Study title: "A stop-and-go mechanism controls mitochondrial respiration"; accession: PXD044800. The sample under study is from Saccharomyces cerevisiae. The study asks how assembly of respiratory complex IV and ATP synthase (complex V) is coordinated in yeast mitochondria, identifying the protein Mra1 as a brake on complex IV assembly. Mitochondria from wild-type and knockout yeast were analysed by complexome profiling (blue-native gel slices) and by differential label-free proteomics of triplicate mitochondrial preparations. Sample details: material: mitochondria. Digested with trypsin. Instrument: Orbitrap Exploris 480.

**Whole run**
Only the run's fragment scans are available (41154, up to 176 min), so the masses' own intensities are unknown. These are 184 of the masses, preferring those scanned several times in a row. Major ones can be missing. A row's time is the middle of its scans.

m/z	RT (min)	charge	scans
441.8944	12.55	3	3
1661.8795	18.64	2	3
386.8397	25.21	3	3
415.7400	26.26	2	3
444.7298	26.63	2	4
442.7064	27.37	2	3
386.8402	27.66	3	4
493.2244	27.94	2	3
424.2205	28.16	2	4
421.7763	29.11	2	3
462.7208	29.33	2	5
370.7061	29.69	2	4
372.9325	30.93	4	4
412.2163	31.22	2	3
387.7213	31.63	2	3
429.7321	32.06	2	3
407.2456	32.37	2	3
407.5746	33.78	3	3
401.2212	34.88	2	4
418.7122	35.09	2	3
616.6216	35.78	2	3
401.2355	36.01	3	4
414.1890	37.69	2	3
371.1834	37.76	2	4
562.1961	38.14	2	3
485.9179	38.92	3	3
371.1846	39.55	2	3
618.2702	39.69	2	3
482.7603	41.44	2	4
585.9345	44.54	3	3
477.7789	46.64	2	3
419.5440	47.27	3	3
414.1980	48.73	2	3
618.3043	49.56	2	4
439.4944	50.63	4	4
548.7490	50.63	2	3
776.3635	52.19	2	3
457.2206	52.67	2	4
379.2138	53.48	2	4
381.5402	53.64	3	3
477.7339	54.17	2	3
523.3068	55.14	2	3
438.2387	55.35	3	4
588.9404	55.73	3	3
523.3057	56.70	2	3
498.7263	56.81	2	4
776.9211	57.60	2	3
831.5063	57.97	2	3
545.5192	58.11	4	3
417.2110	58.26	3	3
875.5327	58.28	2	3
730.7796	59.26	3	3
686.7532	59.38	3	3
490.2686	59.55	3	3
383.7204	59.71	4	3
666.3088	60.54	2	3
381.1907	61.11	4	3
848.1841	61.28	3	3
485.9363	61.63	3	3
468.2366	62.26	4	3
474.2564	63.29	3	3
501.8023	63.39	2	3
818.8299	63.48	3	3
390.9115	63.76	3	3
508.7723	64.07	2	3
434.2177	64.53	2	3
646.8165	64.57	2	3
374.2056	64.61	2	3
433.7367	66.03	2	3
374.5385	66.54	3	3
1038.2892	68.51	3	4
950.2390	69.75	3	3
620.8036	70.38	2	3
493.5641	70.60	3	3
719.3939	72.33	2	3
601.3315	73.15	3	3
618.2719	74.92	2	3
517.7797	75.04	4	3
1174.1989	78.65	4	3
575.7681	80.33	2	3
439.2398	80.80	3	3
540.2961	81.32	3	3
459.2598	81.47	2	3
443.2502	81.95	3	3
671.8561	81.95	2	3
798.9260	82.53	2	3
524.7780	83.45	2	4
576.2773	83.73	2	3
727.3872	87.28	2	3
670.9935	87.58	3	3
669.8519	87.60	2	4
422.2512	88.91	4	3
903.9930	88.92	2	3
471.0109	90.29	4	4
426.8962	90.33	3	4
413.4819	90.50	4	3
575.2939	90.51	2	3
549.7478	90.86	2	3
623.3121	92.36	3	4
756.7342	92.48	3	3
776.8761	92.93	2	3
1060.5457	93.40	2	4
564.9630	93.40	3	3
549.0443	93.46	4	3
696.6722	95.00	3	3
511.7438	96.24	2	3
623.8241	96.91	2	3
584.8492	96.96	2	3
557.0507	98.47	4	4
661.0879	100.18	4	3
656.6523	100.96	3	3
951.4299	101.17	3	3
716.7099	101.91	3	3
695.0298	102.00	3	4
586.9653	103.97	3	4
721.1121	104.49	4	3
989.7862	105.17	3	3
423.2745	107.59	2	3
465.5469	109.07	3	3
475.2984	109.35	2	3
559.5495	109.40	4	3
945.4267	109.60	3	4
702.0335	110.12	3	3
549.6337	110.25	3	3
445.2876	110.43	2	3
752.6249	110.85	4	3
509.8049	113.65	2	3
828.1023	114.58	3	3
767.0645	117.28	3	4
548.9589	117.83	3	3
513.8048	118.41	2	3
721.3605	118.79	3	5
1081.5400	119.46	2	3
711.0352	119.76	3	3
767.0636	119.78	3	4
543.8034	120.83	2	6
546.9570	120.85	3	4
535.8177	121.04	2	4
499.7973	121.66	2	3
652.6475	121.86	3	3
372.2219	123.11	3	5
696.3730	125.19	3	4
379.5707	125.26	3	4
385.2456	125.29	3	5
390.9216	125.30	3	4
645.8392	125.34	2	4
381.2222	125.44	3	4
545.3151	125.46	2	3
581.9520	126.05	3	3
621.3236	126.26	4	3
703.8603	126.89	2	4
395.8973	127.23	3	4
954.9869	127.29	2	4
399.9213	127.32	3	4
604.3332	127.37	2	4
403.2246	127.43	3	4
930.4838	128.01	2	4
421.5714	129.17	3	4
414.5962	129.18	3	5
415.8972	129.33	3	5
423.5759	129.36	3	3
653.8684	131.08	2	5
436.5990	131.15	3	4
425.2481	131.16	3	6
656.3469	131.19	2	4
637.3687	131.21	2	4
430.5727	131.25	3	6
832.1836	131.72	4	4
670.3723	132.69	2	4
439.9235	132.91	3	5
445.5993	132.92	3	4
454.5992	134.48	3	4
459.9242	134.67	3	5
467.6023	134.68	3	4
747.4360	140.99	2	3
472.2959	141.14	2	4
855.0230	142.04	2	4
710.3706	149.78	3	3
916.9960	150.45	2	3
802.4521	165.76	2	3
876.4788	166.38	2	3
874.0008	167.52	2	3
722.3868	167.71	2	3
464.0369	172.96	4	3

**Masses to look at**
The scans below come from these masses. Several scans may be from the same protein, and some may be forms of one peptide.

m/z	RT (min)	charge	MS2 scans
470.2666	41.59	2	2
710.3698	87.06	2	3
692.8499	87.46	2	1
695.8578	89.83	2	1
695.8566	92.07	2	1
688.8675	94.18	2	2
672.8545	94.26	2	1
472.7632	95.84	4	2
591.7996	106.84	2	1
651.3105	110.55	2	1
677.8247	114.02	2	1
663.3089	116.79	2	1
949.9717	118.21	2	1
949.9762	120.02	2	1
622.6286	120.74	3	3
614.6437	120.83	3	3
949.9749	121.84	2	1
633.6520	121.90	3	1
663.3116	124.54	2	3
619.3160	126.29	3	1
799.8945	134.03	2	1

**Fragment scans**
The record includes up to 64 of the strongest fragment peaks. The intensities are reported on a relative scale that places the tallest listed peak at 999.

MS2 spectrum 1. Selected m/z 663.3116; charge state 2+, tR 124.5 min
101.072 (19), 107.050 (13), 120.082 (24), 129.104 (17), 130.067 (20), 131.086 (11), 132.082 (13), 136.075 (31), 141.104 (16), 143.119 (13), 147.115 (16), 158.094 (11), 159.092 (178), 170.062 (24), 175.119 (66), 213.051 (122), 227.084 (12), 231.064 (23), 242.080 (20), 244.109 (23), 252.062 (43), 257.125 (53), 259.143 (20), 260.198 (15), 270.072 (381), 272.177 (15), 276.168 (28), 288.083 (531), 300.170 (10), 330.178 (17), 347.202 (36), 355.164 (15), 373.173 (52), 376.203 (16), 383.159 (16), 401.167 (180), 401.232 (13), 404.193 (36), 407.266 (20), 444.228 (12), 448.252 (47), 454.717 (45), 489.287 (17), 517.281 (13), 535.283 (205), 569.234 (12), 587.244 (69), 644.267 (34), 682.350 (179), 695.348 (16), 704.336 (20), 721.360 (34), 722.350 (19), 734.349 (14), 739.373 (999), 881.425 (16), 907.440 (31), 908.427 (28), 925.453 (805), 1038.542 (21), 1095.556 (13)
Leading candidate: (fo)-DSGLWGFSTATR, 0.85 or something else, 0.15
Source protein: Cytochrome b-c1 complex subunit 1, mitochondrial (COR1, P07256)
Peaks accounted for: 175.119 -> y1 +R | 276.168 -> y2 +T | 347.202 -> y3 +A | 448.252 -> y4 +T | 535.283 -> y5 +S | 682.350 -> y6 +F | 739.373 -> y7 +G | 925.453 -> y8 +W | 1038.542 -> y9 +L | 1095.556 -> y10 +G | 231.064 -> b2 +(fo)-DS | 288.083 -> b3 +G | 401.167 -> b4 +L | 587.244 -> b5 +W | 644.267 -> b6 +G | 158.094 -> y1-NH3 | 259.143 -> y2-NH3 | 330.178 -> y3-NH3 | 721.360 -> y7-H2O | 722.350 -> y7-NH3 | 907.440 -> y8-H2O | 908.427 -> y8-NH3 | 454.717 -> y8-NH3^2+ | 213.051 -> b2-H2O | 270.072 -> b3-H2O | 383.159 -> b4-H2O | 569.234 -> b5-H2O | 373.173 -> a4 | 244.109 -> internal WG | 272.177 -> internal LW-CO | 300.170 -> internal LW | 120.082 -> F immonium | 159.092 -> W immonium

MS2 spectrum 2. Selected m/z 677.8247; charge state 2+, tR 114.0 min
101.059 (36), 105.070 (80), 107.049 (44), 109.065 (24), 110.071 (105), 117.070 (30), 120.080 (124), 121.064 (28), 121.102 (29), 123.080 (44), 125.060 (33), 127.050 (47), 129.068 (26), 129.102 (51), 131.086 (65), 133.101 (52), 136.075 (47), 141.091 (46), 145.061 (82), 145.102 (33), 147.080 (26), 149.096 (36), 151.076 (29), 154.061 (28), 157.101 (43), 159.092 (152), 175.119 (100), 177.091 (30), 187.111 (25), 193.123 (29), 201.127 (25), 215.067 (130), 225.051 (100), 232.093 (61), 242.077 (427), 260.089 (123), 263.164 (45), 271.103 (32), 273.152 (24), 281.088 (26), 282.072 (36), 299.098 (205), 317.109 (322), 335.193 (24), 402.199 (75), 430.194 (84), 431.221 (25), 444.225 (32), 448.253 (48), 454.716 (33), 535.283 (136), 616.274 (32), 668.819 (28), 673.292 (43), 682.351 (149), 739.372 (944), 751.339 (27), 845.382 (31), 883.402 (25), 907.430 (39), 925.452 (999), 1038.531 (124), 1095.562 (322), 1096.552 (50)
Compared with scan 1, this peptide measures about 29.03 Da heavier. Recurring here: scan 1's y1, y4, y5, y6, y7, y8, y9 and y10. Moved by the same mass: scan 1's b2 to 260.089, b3 to 317.109, b4 to 430.194, b5 to 616.274, b6 to 673.292.
Leading candidate: (cam)-DSGLWGFSTATR, 0.55 or D(cam)SGLWGFSTATR, 0.15 or something else, 0.30
The site of the modification is ambiguous.
Source protein: Cytochrome b-c1 complex subunit 1, mitochondrial (COR1, P07256), if the peptide is right
Peaks accounted for (first sequence): 175.119 -> y1 +R | 448.253 -> y4 +TAT | 535.283 -> y5 +S | 682.351 -> y6 +F | 739.372 -> y7 +G | 925.452 -> y8 +W | 1038.531 -> y9 +L | 1095.562 -> y10 +G | 260.089 -> b2 +(cam)-DS | 317.109 -> b3 +G | 430.194 -> b4 +L | 616.274 -> b5 +W | 673.292 -> b6 +G | 431.221 -> y4-NH3 | 454.716 -> y8-NH3^2+ | 242.077 -> b2-H2O | 299.098 -> b3-H2O | 145.061 -> a1 | 232.093 -> a2 | 402.199 -> a4 | 668.819 -> precursor-H2O^2+ | 444.225 -> internal SGLW | 120.080 -> F immonium | 159.092 -> W immonium

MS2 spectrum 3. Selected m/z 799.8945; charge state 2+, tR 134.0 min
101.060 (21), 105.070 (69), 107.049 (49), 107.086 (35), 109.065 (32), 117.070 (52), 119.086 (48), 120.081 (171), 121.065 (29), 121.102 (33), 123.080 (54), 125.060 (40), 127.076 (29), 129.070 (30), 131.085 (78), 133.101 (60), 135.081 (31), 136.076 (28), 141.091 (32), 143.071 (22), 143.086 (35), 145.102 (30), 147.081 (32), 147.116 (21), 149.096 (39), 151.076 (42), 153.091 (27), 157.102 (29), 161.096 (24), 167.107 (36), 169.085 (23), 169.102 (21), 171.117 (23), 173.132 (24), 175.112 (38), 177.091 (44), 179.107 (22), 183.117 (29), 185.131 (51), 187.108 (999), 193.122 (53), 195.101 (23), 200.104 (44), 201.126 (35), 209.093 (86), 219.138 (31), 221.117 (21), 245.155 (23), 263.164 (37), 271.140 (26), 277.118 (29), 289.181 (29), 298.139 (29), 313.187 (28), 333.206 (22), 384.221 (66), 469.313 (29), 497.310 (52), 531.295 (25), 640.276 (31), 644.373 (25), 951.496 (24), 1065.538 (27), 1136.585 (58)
Leading candidate: LAAQIFGSYNAFEPA, 0.99
Source protein: Cytochrome b-c1 complex subunit 1, mitochondrial (COR1, P07256)
Peaks accounted for: 187.108 -> y2 +PA | 185.131 -> b2 +LA | 384.221 -> b4 +AQ | 497.310 -> b5 +I | 644.373 -> b6 +F | 951.496 -> b9 +GSY | 1065.538 -> b10 +N | 1136.585 -> b11 +A | 298.139 -> y3-H2O | 469.313 -> a5 | 200.104 -> internal AQ | 271.140 -> internal AAQ | 277.118 -> internal FE | 313.187 -> internal AQI | 120.081 -> F immonium | 136.076 -> Y immonium

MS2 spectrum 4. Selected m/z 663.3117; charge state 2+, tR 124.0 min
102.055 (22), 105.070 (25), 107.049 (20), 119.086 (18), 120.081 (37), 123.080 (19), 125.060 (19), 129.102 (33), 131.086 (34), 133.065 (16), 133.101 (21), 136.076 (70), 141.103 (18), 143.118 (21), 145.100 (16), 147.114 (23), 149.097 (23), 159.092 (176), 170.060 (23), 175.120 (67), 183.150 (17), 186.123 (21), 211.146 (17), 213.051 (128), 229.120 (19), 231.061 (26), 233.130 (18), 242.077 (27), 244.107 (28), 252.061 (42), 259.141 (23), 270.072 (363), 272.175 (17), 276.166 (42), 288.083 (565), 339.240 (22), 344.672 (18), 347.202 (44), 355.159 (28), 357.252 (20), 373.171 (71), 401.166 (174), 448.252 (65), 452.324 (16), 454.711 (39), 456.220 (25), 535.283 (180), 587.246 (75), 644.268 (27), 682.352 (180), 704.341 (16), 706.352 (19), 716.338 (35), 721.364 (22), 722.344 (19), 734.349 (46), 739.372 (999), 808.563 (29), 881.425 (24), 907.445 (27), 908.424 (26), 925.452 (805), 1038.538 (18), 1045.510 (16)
The same precursor as scan 1. Shared peaks include scan 1's y2, y3, y4, y5, y6, y7, y8 and y9.
Leading candidate: (fo)-DSGLWGFSTATR, 0.90
Source protein: Cytochrome b-c1 complex subunit 1, mitochondrial (COR1, P07256)
Peaks accounted for: 175.120 -> y1 +R | 276.166 -> y2 +T | 347.202 -> y3 +A | 448.252 -> y4 +T | 535.283 -> y5 +S | 682.352 -> y6 +F | 739.372 -> y7 +G | 925.452 -> y8 +W | 1038.538 -> y9 +L | 231.061 -> b2 +(fo)-DS | 288.083 -> b3 +G | 401.166 -> b4 +L | 587.246 -> b5 +W | 644.268 -> b6 +G | 259.141 -> y2-NH3 | 721.364 -> y7-H2O | 722.344 -> y7-NH3 | 907.445 -> y8-H2O | 908.424 -> y8-NH3 | 213.051 -> b2-H2O | 270.072 -> b3-H2O | 373.171 -> a4 | 244.107 -> internal WG | 120.081 -> F immonium | 159.092 -> W immonium

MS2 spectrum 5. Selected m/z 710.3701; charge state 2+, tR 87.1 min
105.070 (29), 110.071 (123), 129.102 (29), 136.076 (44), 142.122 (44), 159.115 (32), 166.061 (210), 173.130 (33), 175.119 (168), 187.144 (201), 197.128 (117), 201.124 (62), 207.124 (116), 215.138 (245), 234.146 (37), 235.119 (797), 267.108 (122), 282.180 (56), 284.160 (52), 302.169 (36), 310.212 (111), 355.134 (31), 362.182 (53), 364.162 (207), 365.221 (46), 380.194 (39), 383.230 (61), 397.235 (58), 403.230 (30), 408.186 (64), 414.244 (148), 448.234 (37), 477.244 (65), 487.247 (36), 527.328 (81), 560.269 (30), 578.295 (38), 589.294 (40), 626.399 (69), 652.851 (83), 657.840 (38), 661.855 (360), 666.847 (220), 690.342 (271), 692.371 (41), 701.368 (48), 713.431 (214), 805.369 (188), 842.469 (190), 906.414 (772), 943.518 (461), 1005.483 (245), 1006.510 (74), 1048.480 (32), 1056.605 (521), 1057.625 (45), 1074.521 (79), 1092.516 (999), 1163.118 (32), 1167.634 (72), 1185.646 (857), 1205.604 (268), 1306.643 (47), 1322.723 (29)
Leading candidate: LTISVTDTE(cam)VER, 0.70 or something else, 0.30
Source protein: Cytochrome b-c1 complex subunit 1, mitochondrial (COR1, P07256), if the peptide is right
Peaks accounted for: 175.119 -> y1 +R | 403.230 -> y3 +VE | 589.294 -> y4 +E(cam) | 690.342 -> y5 +T | 805.369 -> y6 +D | 906.414 -> y7 +T | 1005.483 -> y8 +V | 1092.516 -> y9 +S | 1205.604 -> y10 +I | 1306.643 -> y11 +T | 215.138 -> b2 +LT | 197.128 -> b2-H2O | 310.212 -> b3-H2O | 187.144 -> a2 | 701.368 -> precursor-H2O^2+ | 284.160 -> internal TIS-H2O | 302.169 -> internal TIS

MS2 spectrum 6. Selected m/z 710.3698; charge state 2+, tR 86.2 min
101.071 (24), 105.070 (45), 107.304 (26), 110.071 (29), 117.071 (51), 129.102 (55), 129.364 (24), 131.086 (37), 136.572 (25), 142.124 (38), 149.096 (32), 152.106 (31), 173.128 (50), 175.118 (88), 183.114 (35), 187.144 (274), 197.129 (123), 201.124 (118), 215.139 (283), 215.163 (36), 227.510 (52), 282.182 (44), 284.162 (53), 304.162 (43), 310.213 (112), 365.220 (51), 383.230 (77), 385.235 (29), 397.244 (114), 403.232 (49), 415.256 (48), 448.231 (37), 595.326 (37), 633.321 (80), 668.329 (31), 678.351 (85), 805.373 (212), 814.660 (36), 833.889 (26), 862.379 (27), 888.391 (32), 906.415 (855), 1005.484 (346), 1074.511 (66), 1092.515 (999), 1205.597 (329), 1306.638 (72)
Leading candidate: LTISVTD(cam)TEVER, 0.75 or something else, 0.25
Source protein: Cytochrome b-c1 complex subunit 1, mitochondrial (COR1, P07256), if the peptide is right
Peaks accounted for: 175.118 -> y1 +R | 304.162 -> y2 +E | 403.232 -> y3 +V | 633.321 -> y5 +TE | 805.373 -> y6 +D(cam) | 906.415 -> y7 +T | 1005.484 -> y8 +V | 1092.515 -> y9 +S | 1205.597 -> y10 +I | 1306.638 -> y11 +T | 215.139 -> b2 +LT | 415.256 -> b4 +IS | 888.391 -> y7-H2O | 1074.511 -> y9-H2O | 197.129 -> b2-H2O | 310.213 -> b3-H2O | 397.244 -> b4-H2O | 187.144 -> a2 | 173.128 -> internal IS-CO | 183.114 -> internal IS-H2O | 201.124 -> internal IS

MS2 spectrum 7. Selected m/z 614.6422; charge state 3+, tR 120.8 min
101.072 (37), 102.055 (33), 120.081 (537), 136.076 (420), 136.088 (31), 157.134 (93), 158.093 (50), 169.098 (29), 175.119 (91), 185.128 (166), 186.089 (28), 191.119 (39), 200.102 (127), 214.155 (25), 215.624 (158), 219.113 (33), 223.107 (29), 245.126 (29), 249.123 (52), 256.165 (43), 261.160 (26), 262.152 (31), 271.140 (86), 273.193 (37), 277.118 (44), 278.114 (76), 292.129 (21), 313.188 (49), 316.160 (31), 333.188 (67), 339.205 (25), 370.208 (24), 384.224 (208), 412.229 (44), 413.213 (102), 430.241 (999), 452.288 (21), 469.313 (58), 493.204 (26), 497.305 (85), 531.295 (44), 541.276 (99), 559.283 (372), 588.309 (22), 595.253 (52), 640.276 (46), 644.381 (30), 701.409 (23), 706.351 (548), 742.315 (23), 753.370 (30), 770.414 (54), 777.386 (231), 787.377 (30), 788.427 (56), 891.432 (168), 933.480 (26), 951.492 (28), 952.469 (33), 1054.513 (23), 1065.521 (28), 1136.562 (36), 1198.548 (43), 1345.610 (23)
Compared with scan 3, this peptide measures about 243.13 Da heavier. Recurring here: scan 3's b2, b4, b5, b6, b9 and b11. Moved by the same mass: that scan's y2 to 430.241 (y4 here).
Leading candidate: LAAQIFGSYNAFEPASR, 0.99
Source protein: Cytochrome b-c1 complex subunit 1, mitochondrial (COR1, P07256)
Peaks accounted for: 175.119 -> y1 +R | 262.152 -> y2 +S | 333.188 -> y3 +A | 430.241 -> y4 +P | 215.624 -> y4^2+ | 559.283 -> y5 +E | 706.351 -> y6 +F | 777.386 -> y7 +A | 891.432 -> y8 +N | 1198.548 -> y11 +GSY | 1345.610 -> y12 +F | 185.128 -> b2 +LA | 256.165 -> b3 +A | 384.224 -> b4 +Q | 497.305 -> b5 +I | 644.381 -> b6 +F | 788.427 -> b8 +GS | 951.492 -> b9 +Y | 1136.562 -> b11 +NA | 158.093 -> y1-NH3 | 245.126 -> y2-NH3 | 316.160 -> y3-NH3 | 412.229 -> y4-H2O | 413.213 -> y4-NH3 | 541.276 -> y5-H2O | 271.140 -> y5-H2O^2+ | 770.414 -> b8-H2O | 933.480 -> b9-H2O | 157.134 -> a2 | 469.313 -> a5 | 169.098 -> internal PA | 186.089 -> internal NA | 191.119 -> internal AF-CO | 200.102 -> internal AQ | 219.113 -> internal AF | 249.123 -> internal FE-CO | 261.160 -> internal IF | 277.118 -> internal FE | 278.114 -> internal YN | 292.129 -> internal FGS | 313.188 -> internal AQI | 101.072 -> Q immonium | 102.055 -> E immonium | 120.081 -> F immonium | 136.076 -> Y immonium

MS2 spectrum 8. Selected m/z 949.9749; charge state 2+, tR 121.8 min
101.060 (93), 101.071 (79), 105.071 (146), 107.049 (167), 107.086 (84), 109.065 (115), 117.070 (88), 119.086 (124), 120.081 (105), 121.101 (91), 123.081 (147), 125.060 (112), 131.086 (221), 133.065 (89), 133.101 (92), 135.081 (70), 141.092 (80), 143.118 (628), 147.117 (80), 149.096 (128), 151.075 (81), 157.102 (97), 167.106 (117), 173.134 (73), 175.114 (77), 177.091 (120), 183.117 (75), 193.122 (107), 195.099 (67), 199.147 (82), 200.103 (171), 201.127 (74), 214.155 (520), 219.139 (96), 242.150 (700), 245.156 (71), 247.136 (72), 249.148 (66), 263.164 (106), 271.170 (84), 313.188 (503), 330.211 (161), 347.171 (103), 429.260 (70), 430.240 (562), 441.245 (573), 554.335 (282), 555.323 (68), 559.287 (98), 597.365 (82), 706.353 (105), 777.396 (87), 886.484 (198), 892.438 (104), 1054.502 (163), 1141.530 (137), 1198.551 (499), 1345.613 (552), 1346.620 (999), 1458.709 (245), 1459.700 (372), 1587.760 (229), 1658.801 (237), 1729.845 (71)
Relative to scan 7, this peptide measures about 57.03 Da heavier. The peaks in common include scan 7's y4, y5, y6, y7, y11 and y12. Shifted by that mass: scan 7's b3 to 313.188, b4 to 441.245, b5 to 554.335.
Leading candidate: (cam)-LAAQIFGSYNAFEPASR, 0.70 or something else, 0.30
Source protein: Cytochrome b-c1 complex subunit 1, mitochondrial (COR1, P07256), if the peptide is right
Peaks accounted for: 430.240 -> y4 | 559.287 -> y5 +E | 706.353 -> y6 +F | 777.396 -> y7 +A | 1054.502 -> y9 +YN | 1141.530 -> y10 +S | 1198.551 -> y11 +G | 1345.613 -> y12 +F | 1458.709 -> y13 +I | 242.150 -> b2 +(cam)-LA | 313.188 -> b3 +A | 441.245 -> b4 +Q | 554.335 -> b5 +I | 143.118 -> a1 | 214.155 -> a2 | 200.103 -> internal AQ | 101.071 -> Q immonium | 120.081 -> F immonium | 1459.700 -> y13 isotope

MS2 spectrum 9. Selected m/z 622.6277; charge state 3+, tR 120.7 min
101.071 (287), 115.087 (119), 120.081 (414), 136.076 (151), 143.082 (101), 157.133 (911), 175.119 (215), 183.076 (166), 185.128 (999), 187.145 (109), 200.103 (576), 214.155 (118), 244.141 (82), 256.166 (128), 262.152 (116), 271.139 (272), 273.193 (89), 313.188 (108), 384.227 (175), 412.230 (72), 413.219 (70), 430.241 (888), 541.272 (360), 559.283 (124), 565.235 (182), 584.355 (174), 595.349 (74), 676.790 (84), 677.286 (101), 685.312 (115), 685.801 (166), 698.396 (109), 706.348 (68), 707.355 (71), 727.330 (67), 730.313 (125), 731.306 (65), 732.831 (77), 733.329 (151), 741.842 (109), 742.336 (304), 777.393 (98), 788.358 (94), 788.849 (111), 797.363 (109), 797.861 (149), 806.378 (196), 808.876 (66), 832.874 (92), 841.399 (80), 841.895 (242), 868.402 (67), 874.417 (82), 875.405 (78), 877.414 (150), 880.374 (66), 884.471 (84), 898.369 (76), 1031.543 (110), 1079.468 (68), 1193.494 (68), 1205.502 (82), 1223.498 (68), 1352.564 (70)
Leading candidate: no confident match

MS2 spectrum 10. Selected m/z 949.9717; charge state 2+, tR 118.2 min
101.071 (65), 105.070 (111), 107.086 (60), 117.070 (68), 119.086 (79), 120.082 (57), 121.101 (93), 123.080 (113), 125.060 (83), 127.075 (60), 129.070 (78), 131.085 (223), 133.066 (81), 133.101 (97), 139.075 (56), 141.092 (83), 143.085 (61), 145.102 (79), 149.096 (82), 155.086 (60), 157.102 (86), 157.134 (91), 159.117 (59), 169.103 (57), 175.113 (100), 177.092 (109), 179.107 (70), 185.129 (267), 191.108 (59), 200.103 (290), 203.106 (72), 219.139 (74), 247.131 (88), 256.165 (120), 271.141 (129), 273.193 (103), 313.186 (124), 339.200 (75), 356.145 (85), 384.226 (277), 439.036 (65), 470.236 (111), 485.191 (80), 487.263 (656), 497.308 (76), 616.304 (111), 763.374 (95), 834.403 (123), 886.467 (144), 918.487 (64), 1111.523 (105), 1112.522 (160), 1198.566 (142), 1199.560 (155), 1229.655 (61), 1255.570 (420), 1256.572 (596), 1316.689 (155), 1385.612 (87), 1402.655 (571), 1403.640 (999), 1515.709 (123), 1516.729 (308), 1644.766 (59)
Leading candidate: not identified

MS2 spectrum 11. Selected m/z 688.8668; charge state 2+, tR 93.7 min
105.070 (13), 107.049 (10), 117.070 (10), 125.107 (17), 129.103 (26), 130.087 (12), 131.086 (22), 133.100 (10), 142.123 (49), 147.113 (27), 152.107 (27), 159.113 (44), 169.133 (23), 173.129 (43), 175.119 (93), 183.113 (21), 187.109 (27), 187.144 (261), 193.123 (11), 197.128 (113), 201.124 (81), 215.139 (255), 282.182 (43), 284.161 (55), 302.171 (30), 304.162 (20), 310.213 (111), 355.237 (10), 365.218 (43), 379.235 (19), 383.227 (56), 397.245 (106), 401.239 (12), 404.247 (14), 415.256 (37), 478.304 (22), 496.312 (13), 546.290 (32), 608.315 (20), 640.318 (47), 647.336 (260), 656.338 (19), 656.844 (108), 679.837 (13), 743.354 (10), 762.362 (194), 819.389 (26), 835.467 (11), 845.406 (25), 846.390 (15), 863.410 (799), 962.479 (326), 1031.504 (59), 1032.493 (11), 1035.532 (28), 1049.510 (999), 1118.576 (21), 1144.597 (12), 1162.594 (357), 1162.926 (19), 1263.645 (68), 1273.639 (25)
Leading candidate: LTISVTDTE(me)VER, 0.80 or LTISVTDTEVE(me)R, 0.05
The site of the modification is ambiguous.
Source protein: Cytochrome b-c1 complex subunit 1, mitochondrial (COR1, P07256)
Peaks accounted for (first sequence): 175.119 -> y1 +R | 304.162 -> y2 +E | 546.290 -> y4 +E(me)V | 647.336 -> y5 +T | 762.362 -> y6 +D | 863.410 -> y7 +T | 962.479 -> y8 +V | 1049.510 -> y9 +S | 1162.594 -> y10 +I | 1263.645 -> y11 +T | 215.139 -> b2 +LT | 415.256 -> b4 +IS | 845.406 -> y7-H2O | 846.390 -> y7-NH3 | 1031.504 -> y9-H2O | 1032.493 -> y9-NH3 | 197.128 -> b2-H2O | 310.213 -> b3-H2O | 397.245 -> b4-H2O | 496.312 -> b5-H2O | 187.144 -> a2 | 159.113 -> internal SV-CO | 173.129 -> internal IS-CO | 183.113 -> internal IS-H2O | 187.109 -> internal SV | 201.124 -> internal IS | 284.161 -> internal TIS-H2O | 302.171 -> internal TIS | 401.239 -> internal TISV

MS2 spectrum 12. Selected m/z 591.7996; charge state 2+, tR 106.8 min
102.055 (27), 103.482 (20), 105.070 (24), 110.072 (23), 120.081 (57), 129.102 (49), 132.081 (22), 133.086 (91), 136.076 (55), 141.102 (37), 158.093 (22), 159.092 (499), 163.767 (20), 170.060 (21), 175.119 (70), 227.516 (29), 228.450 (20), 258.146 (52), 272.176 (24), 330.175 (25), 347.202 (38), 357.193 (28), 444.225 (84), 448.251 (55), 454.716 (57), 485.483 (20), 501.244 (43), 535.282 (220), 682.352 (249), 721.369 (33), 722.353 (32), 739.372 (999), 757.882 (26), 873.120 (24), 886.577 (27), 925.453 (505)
Against scan 1, the neutral mass is about 143.02 Da lighter. Shared peaks include scan 1's y1, y3, y4, y5, y6, y7 and y8. Moved by the same mass: scan 1's b4 to 258.146 (b3 here), b5 to 444.225 (b4 here), b6 to 501.244 (b5 here).
Leading candidate: SGLWGFSTATR, 0.99
Source protein: Cytochrome b-c1 complex subunit 1, mitochondrial (COR1, P07256)
Peaks accounted for: 175.119 -> y1 +R | 347.202 -> y3 +AT | 448.251 -> y4 +T | 535.282 -> y5 +S | 682.352 -> y6 +F | 739.372 -> y7 +G | 925.453 -> y8 +W | 258.146 -> b3 +SGL | 444.225 -> b4 +W | 501.244 -> b5 +G | 158.093 -> y1-NH3 | 330.175 -> y3-NH3 | 721.369 -> y7-H2O | 722.353 -> y7-NH3 | 454.716 -> y8-NH3^2+ | 357.193 -> internal GLW | 120.081 -> F immonium | 159.092 -> W immonium

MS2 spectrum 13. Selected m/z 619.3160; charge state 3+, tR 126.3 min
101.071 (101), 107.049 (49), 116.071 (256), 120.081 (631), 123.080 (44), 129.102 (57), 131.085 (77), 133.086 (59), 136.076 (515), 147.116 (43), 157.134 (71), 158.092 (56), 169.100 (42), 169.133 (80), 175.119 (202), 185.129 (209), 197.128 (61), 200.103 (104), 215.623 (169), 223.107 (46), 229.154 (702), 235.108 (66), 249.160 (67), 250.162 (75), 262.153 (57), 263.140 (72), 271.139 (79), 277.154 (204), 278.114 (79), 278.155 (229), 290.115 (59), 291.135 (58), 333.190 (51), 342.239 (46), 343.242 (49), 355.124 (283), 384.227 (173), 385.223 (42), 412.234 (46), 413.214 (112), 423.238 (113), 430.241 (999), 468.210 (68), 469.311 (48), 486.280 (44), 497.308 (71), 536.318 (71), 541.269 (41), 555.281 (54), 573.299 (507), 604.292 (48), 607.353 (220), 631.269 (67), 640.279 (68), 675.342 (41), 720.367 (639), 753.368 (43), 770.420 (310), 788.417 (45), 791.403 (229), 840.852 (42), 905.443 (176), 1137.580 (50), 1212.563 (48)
Against scan 7, the neutral mass is about 14.02 Da heavier. Recurring here: scan 7's b2, b4, b5, y1, y2, y3, y4 and y4^2+. Shifted by that mass: scan 7's y5 to 573.299, y6 to 720.367, y7 to 791.403, y8 to 905.443, y11 to 1212.563.
Leading candidate: LAAQIFGSYNAFE(me)PASR, 0.90
Source protein: Cytochrome b-c1 complex subunit 1, mitochondrial (COR1, P07256)
Peaks accounted for: 175.119 -> y1 +R | 262.153 -> y2 +S | 333.190 -> y3 +A | 430.241 -> y4 +P | 215.623 -> y4^2+ | 573.299 -> y5 +E(me) | 720.367 -> y6 +F | 791.403 -> y7 +A | 905.443 -> y8 +N | 1212.563 -> y11 +GSY | 185.129 -> b2 +LA | 384.227 -> b4 +AQ | 497.308 -> b5 +I | 158.092 -> y1-NH3 | 412.234 -> y4-H2O | 413.214 -> y4-NH3 | 555.281 -> y5-H2O | 770.420 -> b8-H2O | 157.134 -> a2 | 469.311 -> a5 | 200.103 -> internal AQ | 263.140 -> internal FE(me)-CO | 271.139 -> internal AAQ | 278.114 -> internal YN | 291.135 -> internal FE(me) | 101.071 -> Q immonium | 120.081 -> F immonium | 136.076 -> Y immonium

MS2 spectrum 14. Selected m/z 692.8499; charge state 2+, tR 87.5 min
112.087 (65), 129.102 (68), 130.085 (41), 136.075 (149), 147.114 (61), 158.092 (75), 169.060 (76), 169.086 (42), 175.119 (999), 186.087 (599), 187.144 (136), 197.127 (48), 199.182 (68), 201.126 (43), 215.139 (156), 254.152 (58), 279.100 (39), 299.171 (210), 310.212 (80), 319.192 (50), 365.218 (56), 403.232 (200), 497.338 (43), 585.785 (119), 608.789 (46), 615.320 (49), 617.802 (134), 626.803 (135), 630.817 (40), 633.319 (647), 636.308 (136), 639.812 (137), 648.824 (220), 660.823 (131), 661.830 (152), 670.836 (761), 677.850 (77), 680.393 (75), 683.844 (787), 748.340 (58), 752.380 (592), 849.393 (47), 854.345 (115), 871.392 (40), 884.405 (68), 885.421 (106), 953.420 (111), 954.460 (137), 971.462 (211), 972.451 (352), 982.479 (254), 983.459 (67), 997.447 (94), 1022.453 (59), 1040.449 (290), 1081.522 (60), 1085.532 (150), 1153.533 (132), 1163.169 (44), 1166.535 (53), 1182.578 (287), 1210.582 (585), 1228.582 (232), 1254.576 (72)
Leading candidate: none found

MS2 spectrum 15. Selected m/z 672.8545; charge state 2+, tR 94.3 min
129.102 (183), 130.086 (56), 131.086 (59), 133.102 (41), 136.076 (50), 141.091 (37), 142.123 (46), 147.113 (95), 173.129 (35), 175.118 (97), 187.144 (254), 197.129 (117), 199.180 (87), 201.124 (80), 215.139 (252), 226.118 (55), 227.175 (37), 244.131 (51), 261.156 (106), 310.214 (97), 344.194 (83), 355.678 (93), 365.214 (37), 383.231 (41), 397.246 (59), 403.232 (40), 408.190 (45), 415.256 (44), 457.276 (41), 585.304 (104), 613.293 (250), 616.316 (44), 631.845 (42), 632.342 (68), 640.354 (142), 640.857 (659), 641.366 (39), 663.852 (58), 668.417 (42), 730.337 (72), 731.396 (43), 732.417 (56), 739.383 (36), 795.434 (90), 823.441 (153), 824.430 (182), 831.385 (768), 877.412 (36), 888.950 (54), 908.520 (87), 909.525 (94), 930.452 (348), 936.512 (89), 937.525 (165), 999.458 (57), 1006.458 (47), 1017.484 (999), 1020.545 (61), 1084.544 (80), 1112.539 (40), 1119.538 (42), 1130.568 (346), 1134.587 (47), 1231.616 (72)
Leading candidate: LTISVTD(-h2o)TEVER, 0.40 or LTISVTDT(-h2o)EVER, 0.30 or LTISVTDTE(-h2o)VER, 0.20 or something else, 0.10
The site of the modification is ambiguous.
Source protein: Cytochrome b-c1 complex subunit 1, mitochondrial (COR1, P07256)
Peaks accounted for (first sequence): 175.118 -> y1 +R | 403.232 -> y3 +VE | 730.337 -> y6 +D(-h2o)TE | 831.385 -> y7 +T | 930.452 -> y8 +V | 1017.484 -> y9 +S | 1130.568 -> y10 +I | 1231.616 -> y11 +T | 616.316 -> y11^2+ | 215.139 -> b2 +LT | 415.256 -> b4 +IS | 197.129 -> b2-H2O | 310.214 -> b3-H2O | 397.246 -> b4-H2O | 187.144 -> a2 | 663.852 -> precursor-H2O^2+ | 173.129 -> internal IS-CO | 201.124 -> internal IS

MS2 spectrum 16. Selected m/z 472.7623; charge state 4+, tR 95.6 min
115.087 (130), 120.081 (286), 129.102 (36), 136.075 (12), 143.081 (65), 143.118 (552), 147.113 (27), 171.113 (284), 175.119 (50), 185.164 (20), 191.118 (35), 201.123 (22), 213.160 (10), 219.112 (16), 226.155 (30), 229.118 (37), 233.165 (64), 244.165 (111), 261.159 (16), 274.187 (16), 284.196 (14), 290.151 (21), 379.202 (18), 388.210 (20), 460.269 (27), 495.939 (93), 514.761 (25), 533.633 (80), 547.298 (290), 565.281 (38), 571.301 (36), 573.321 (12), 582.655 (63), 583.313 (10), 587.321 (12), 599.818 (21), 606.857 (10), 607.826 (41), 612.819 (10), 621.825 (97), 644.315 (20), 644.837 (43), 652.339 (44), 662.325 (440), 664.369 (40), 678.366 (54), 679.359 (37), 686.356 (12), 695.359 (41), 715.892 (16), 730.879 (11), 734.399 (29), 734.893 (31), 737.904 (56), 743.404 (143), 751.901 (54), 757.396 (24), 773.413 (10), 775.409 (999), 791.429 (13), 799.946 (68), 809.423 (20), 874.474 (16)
Leading candidate: AAFLGSEVRLRDDTLPK, 0.99
Source protein: Cytochrome b-c1 complex subunit 1, mitochondrial (COR1, P07256)
Peaks accounted for: 147.113 -> y1 +K | 244.165 -> y2 +P | 573.321 -> y5 +DTL | 606.857 -> y10^2+ | 743.404 -> y13^2+ +GSE | 495.939 -> y13^3+ | 799.946 -> y14^2+ +L | 533.633 -> y14^3+ | 582.655 -> y15^3+ +F | 143.081 -> b2 +AA | 290.151 -> b3 +F | 129.102 -> y1-H2O | 226.155 -> y2-H2O | 734.399 -> y13-H2O^2+ | 734.893 -> y13-NH3^2+ | 791.429 -> y14-NH3^2+ | 115.087 -> a2 | 143.118 -> internal LG-CO | 171.113 -> internal LG | 191.118 -> internal AF-CO | 201.123 -> internal EV-CO | 219.112 -> internal AF | 229.118 -> internal EV | 233.165 -> internal FL-CO | 261.159 -> internal FL | 120.081 -> F immonium

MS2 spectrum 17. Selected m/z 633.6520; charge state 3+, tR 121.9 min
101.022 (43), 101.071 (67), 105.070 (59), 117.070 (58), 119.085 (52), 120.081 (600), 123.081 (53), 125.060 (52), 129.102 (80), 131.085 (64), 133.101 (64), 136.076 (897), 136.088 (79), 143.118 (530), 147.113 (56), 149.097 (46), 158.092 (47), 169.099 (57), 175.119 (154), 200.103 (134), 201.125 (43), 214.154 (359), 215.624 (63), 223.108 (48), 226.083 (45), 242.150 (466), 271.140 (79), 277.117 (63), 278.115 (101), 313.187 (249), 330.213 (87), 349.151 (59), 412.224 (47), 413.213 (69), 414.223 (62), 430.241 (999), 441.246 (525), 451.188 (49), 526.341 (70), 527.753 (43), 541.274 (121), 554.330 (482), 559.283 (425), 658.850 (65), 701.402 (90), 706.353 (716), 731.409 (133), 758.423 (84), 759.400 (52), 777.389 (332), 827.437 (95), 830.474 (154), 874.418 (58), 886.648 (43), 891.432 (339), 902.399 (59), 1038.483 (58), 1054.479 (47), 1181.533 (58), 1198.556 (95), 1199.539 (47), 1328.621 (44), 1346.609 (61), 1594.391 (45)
Relative to scan 7, this peptide measures about 57.03 Da heavier. The peaks in common include scan 7's y1, y4, y4^2+, y5, y6, y7, y8 and y11. Moved by the same mass: scan 7's b2 to 242.150, b3 to 313.187, b4 to 441.246, b5 to 554.330, b6 to 701.402.
Leading candidate: (cam)-LAAQIFGSYNAFEPASR, 0.75 or something else, 0.25
Source protein: Cytochrome b-c1 complex subunit 1, mitochondrial (COR1, P07256), if the peptide is right
Peaks accounted for: 175.119 -> y1 +R | 430.241 -> y4 +PAS | 215.624 -> y4^2+ | 559.283 -> y5 +E | 706.353 -> y6 +F | 777.389 -> y7 +A | 891.432 -> y8 +N | 527.753 -> y9^2+ +Y | 1198.556 -> y11 +GS | 242.150 -> b2 +(cam)-LA | 313.187 -> b3 +A | 441.246 -> b4 +Q | 554.330 -> b5 +I | 701.402 -> b6 +F | 758.423 -> b7 +G | 158.092 -> y1-NH3 | 413.213 -> y4-NH3 | 541.274 -> y5-H2O | 271.140 -> y5-H2O^2+ | 1181.533 -> y11-NH3 | 827.437 -> b8-H2O | 143.118 -> a1 | 214.154 -> a2 | 169.099 -> internal PA | 200.103 -> internal AQ | 277.117 -> internal FE | 278.115 -> internal YN | 349.151 -> internal YNA | 101.071 -> Q immonium | 120.081 -> F immonium | 136.076 -> Y immonium

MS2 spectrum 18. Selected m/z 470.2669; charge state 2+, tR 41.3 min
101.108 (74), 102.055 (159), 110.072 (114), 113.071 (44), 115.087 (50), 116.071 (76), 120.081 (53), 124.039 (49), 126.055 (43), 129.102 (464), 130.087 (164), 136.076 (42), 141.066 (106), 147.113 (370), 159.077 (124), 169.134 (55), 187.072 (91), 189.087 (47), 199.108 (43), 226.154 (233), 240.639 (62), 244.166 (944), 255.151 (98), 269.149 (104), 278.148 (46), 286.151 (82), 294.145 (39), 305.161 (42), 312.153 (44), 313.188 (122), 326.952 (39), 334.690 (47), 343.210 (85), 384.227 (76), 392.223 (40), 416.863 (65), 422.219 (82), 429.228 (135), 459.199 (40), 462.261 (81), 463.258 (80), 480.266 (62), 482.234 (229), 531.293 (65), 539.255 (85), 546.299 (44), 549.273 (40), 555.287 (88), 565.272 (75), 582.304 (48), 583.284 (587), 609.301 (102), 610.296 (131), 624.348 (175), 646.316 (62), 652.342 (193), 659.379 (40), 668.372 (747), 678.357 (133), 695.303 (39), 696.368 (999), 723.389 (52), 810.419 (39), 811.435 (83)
Leading candidate: LRD(-h2o)DTLPK, 0.45 or LRDD(-h2o)TLPK, 0.45 or something else, 0.10
The site of the modification is ambiguous.
Source protein: Cytochrome b-c1 complex subunit 1, mitochondrial (COR1, P07256)
Peaks accounted for (first sequence): 147.113 -> y1 +K | 244.166 -> y2 +P | 482.234 -> b4 | 583.284 -> b5 +T | 696.368 -> b6 +L | 129.102 -> y1-H2O | 130.087 -> y1-NH3 | 226.154 -> y2-H2O | 565.272 -> b5-H2O | 678.357 -> b6-H2O | 555.287 -> a5 | 668.372 -> a6 | 101.108 -> K immonium

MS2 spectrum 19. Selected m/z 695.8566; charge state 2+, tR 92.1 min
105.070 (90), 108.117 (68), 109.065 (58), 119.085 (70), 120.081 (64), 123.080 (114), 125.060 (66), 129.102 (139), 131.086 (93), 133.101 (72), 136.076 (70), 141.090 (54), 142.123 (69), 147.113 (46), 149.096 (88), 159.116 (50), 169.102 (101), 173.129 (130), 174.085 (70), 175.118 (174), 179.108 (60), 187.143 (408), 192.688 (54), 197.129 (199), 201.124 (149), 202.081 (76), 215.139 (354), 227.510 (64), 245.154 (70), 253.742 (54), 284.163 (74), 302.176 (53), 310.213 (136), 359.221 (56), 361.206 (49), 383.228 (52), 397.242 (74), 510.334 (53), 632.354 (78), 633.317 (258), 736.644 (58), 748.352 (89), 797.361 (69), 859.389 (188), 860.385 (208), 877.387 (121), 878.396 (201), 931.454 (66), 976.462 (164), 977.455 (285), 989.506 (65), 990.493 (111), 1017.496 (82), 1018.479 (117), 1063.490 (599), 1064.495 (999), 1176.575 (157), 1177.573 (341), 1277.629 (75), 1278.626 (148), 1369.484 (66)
Leading candidate: LTISVT(fo)DTEVER, 0.90
Source protein: Cytochrome b-c1 complex subunit 1, mitochondrial (COR1, P07256)
Peaks accounted for: 175.118 -> y1 +R | 633.317 -> y5 | 748.352 -> y6 +D | 877.387 -> y7 +T(fo) | 976.462 -> y8 +V | 1063.490 -> y9 +S | 1176.575 -> y10 +I | 1277.629 -> y11 +T | 215.139 -> b2 +LT | 859.389 -> y7-H2O | 197.129 -> b2-H2O | 310.213 -> b3-H2O | 397.242 -> b4-H2O | 187.143 -> a2

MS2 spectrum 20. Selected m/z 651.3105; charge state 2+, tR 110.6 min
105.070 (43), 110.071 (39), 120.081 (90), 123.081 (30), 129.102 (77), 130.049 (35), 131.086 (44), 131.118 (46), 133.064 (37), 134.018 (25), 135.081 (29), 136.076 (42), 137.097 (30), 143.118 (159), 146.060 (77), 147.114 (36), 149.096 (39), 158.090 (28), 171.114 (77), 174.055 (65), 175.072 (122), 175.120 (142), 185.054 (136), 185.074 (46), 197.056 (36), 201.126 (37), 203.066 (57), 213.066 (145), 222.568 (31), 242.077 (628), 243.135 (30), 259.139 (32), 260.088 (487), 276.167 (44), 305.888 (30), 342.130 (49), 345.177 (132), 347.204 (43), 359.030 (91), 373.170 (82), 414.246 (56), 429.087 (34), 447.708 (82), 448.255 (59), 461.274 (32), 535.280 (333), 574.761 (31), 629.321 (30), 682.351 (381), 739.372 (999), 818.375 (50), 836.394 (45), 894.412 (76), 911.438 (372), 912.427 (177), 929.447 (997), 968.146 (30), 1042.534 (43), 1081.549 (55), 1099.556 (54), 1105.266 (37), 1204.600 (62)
Relative to scan 1, this peptide measures about 24.00 Da lighter. Recurring here: that scan's y1, y2, y3, y4, y5, y6 and y7.
Leading candidate: DSGLW(kyn)GFSTATR, 0.90
Source protein: Cytochrome b-c1 complex subunit 1, mitochondrial (COR1, P07256)
Peaks accounted for: 175.120 -> y1 +R | 276.167 -> y2 +T | 347.204 -> y3 +A | 448.255 -> y4 +T | 535.280 -> y5 +S | 682.351 -> y6 +F | 739.372 -> y7 +G | 929.447 -> y8 +W(kyn) | 1042.534 -> y9 +L | 1099.556 -> y10 +G | 203.066 -> b2 +DS | 260.088 -> b3 +G | 373.170 -> b4 +L | 158.090 -> y1-NH3 | 259.139 -> y2-NH3 | 911.438 -> y8-H2O | 912.427 -> y8-NH3 | 1081.549 -> y10-H2O | 185.054 -> b2-H2O | 242.077 -> b3-H2O | 175.072 -> a2 | 345.177 -> a4 | 143.118 -> internal GL-CO | 171.114 -> internal GL | 120.081 -> F immonium

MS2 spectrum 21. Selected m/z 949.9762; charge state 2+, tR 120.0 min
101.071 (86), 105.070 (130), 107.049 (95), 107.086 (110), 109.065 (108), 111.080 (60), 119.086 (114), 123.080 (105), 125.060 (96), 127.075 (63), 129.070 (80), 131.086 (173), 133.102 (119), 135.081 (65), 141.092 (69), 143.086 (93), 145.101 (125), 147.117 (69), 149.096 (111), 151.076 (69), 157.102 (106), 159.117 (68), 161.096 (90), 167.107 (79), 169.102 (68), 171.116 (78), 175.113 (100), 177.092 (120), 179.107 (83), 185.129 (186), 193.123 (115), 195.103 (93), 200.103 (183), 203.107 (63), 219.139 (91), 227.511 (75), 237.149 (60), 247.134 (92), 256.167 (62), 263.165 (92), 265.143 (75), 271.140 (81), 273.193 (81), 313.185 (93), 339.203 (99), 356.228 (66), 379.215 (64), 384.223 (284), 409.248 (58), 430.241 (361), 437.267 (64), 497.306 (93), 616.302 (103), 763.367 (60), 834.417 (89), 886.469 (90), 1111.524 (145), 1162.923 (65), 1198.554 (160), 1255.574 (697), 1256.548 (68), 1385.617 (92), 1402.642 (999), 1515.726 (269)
Against scan 7, this peptide measures about 57.03 Da heavier. Recurring here: that scan's b2, b3, b4, b5 and y4. Shifted by that mass: scan 7's y5 to 616.302, y6 to 763.367, y7 to 834.417, y11 to 1255.574, y12 to 1402.642.
Leading candidate: LAAQIFGSYNAFE(cam)PASR, 0.90
Source protein: Cytochrome b-c1 complex subunit 1, mitochondrial (COR1, P07256)
Peaks accounted for: 430.241 -> y4 | 616.302 -> y5 +E(cam) | 763.367 -> y6 +F | 834.417 -> y7 +A | 1111.524 -> y9 +YN | 1198.554 -> y10 +S | 1255.574 -> y11 +G | 1402.642 -> y12 +F | 1515.726 -> y13 +I | 185.129 -> b2 +LA | 256.167 -> b3 +A | 384.223 -> b4 +Q | 497.306 -> b5 +I | 1385.617 -> y12-NH3 | 356.228 -> a4 | 200.103 -> internal AQ | 271.140 -> internal AAQ | 101.071 -> Q immonium

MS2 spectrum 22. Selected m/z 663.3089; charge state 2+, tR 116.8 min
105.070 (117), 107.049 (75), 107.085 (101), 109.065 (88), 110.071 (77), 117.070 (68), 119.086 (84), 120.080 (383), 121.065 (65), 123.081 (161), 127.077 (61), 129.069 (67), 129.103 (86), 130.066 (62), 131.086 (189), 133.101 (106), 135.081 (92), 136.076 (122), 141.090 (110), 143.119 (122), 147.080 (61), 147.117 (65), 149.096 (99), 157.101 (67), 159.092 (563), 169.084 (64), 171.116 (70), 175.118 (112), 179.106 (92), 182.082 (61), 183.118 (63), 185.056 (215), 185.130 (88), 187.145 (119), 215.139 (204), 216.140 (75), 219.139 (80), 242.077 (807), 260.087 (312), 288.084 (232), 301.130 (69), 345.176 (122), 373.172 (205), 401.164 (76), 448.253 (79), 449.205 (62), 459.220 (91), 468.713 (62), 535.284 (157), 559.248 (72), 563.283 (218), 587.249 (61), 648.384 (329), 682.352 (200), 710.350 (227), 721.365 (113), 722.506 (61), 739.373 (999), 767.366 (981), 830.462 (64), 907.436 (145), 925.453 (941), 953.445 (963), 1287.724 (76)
Compared with scan 20, the neutral mass is about 24.00 Da heavier. Recurring here: scan 20's b3, b4, y1 and y4. Moved by the same mass: scan 20's y8 to 953.445.
Leading candidate: DSGLWGFS(fo)TATR, 0.50 or DSGLWGFST(fo)ATR, 0.10 or DSGLWGFSTAT(fo)R, 0.10 or something else, 0.30
The site of the modification is ambiguous.
Source protein: Cytochrome b-c1 complex subunit 1, mitochondrial (COR1, P07256), if the peptide is right
Peaks accounted for (first sequence): 175.118 -> y1 +R | 448.253 -> y4 +TAT | 563.283 -> y5 +S(fo) | 710.350 -> y6 +F | 767.366 -> y7 +G | 953.445 -> y8 +W | 260.087 -> b3 +DSG | 373.172 -> b4 +L | 559.248 -> b5 +W | 468.713 -> y8-NH3^2+ | 185.056 -> b2-H2O | 242.077 -> b3-H2O | 345.176 -> a4 | 120.080 -> F immonium | 159.092 -> W immonium

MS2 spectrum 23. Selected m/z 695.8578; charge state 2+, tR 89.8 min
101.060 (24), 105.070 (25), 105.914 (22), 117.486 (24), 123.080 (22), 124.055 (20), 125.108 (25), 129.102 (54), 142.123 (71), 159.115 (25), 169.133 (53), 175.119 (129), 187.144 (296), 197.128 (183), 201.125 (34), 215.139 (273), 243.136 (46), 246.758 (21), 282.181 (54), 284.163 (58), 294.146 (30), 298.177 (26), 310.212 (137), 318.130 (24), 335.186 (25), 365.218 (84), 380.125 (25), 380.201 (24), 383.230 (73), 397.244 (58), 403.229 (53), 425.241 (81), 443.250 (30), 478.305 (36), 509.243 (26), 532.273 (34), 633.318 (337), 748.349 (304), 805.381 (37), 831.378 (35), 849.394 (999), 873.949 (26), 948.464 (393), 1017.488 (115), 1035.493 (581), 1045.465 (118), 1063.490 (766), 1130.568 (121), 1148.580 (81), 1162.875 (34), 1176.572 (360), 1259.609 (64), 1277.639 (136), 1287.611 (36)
Same precursor as scan 19, but 2 min earlier. A modification may sit on another residue here, which would move the fragments between the two sites. Recurring here: scan 19's b2, y1, y5, y6, y9 and y10.
Leading candidate: LTIS(fo)VTDTEVER, 0.90
Source protein: Cytochrome b-c1 complex subunit 1, mitochondrial (COR1, P07256)
Peaks accounted for: 175.119 -> y1 +R | 403.229 -> y3 +VE | 532.273 -> y4 +E | 633.318 -> y5 +T | 748.349 -> y6 +D | 849.394 -> y7 +T | 948.464 -> y8 +V | 1063.490 -> y9 +S(fo) | 1176.572 -> y10 +I | 215.139 -> b2 +LT | 443.250 -> b4 +IS(fo) | 831.378 -> y7-H2O | 1259.609 -> y11-H2O | 197.128 -> b2-H2O | 310.212 -> b3-H2O | 425.241 -> b4-H2O | 187.144 -> a2 | 201.125 -> internal VT | 318.130 -> internal TDT

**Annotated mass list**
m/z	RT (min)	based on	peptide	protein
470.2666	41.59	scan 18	LRD(-h2o)DTLPK (site uncertain)	COR1
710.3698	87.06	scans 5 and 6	LTISVTD(cam)TEVER (uncertain)	COR1, if the peptide is right
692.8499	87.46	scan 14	not assigned	-
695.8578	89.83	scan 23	LTIS(fo)VTDTEVER	COR1
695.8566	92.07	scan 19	LTISVT(fo)DTEVER	COR1
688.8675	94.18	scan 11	LTISVTDTE(me)VER (site uncertain)	COR1
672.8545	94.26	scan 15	LTISVTD(-h2o)TEVER (site uncertain)	COR1
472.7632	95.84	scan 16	AAFLGSEVRLRDDTLPK	COR1
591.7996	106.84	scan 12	SGLWGFSTATR	COR1
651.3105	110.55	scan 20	DSGLW(kyn)GFSTATR	COR1
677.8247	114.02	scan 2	(cam)-DSGLWGFSTATR (uncertain)	COR1, if the peptide is right
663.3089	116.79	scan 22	DSGLWGFS(fo)TATR (uncertain)	COR1, if the peptide is right
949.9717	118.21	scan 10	not assigned	-
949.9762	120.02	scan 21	LAAQIFGSYNAFE(cam)PASR	COR1
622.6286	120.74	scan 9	not assigned	-
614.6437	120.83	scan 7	LAAQIFGSYNAFEPASR	COR1
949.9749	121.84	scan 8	(cam)-LAAQIFGSYNAFEPASR (uncertain)	COR1, if the peptide is right
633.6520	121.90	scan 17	(cam)-LAAQIFGSYNAFEPASR (uncertain)	COR1, if the peptide is right
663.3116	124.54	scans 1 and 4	(fo)-DSGLWGFSTATR	COR1
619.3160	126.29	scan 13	LAAQIFGSYNAFE(me)PASR	COR1
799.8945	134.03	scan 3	LAAQIFGSYNAFEPA	COR1

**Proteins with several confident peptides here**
- Scans 1, 3, 4, 7, 11, 12, 13, 15, 16, 18, 19, 20, 21 and 23: 7 peptides of Cytochrome b-c1 complex subunit 1, mitochondrial (COR1, P07256). These scans cover residues 242-258, 280-296, 324-335 and 354-365 of its 457 residues. Scans 2, 5, 6, 8, 17 and 22 may belong here too.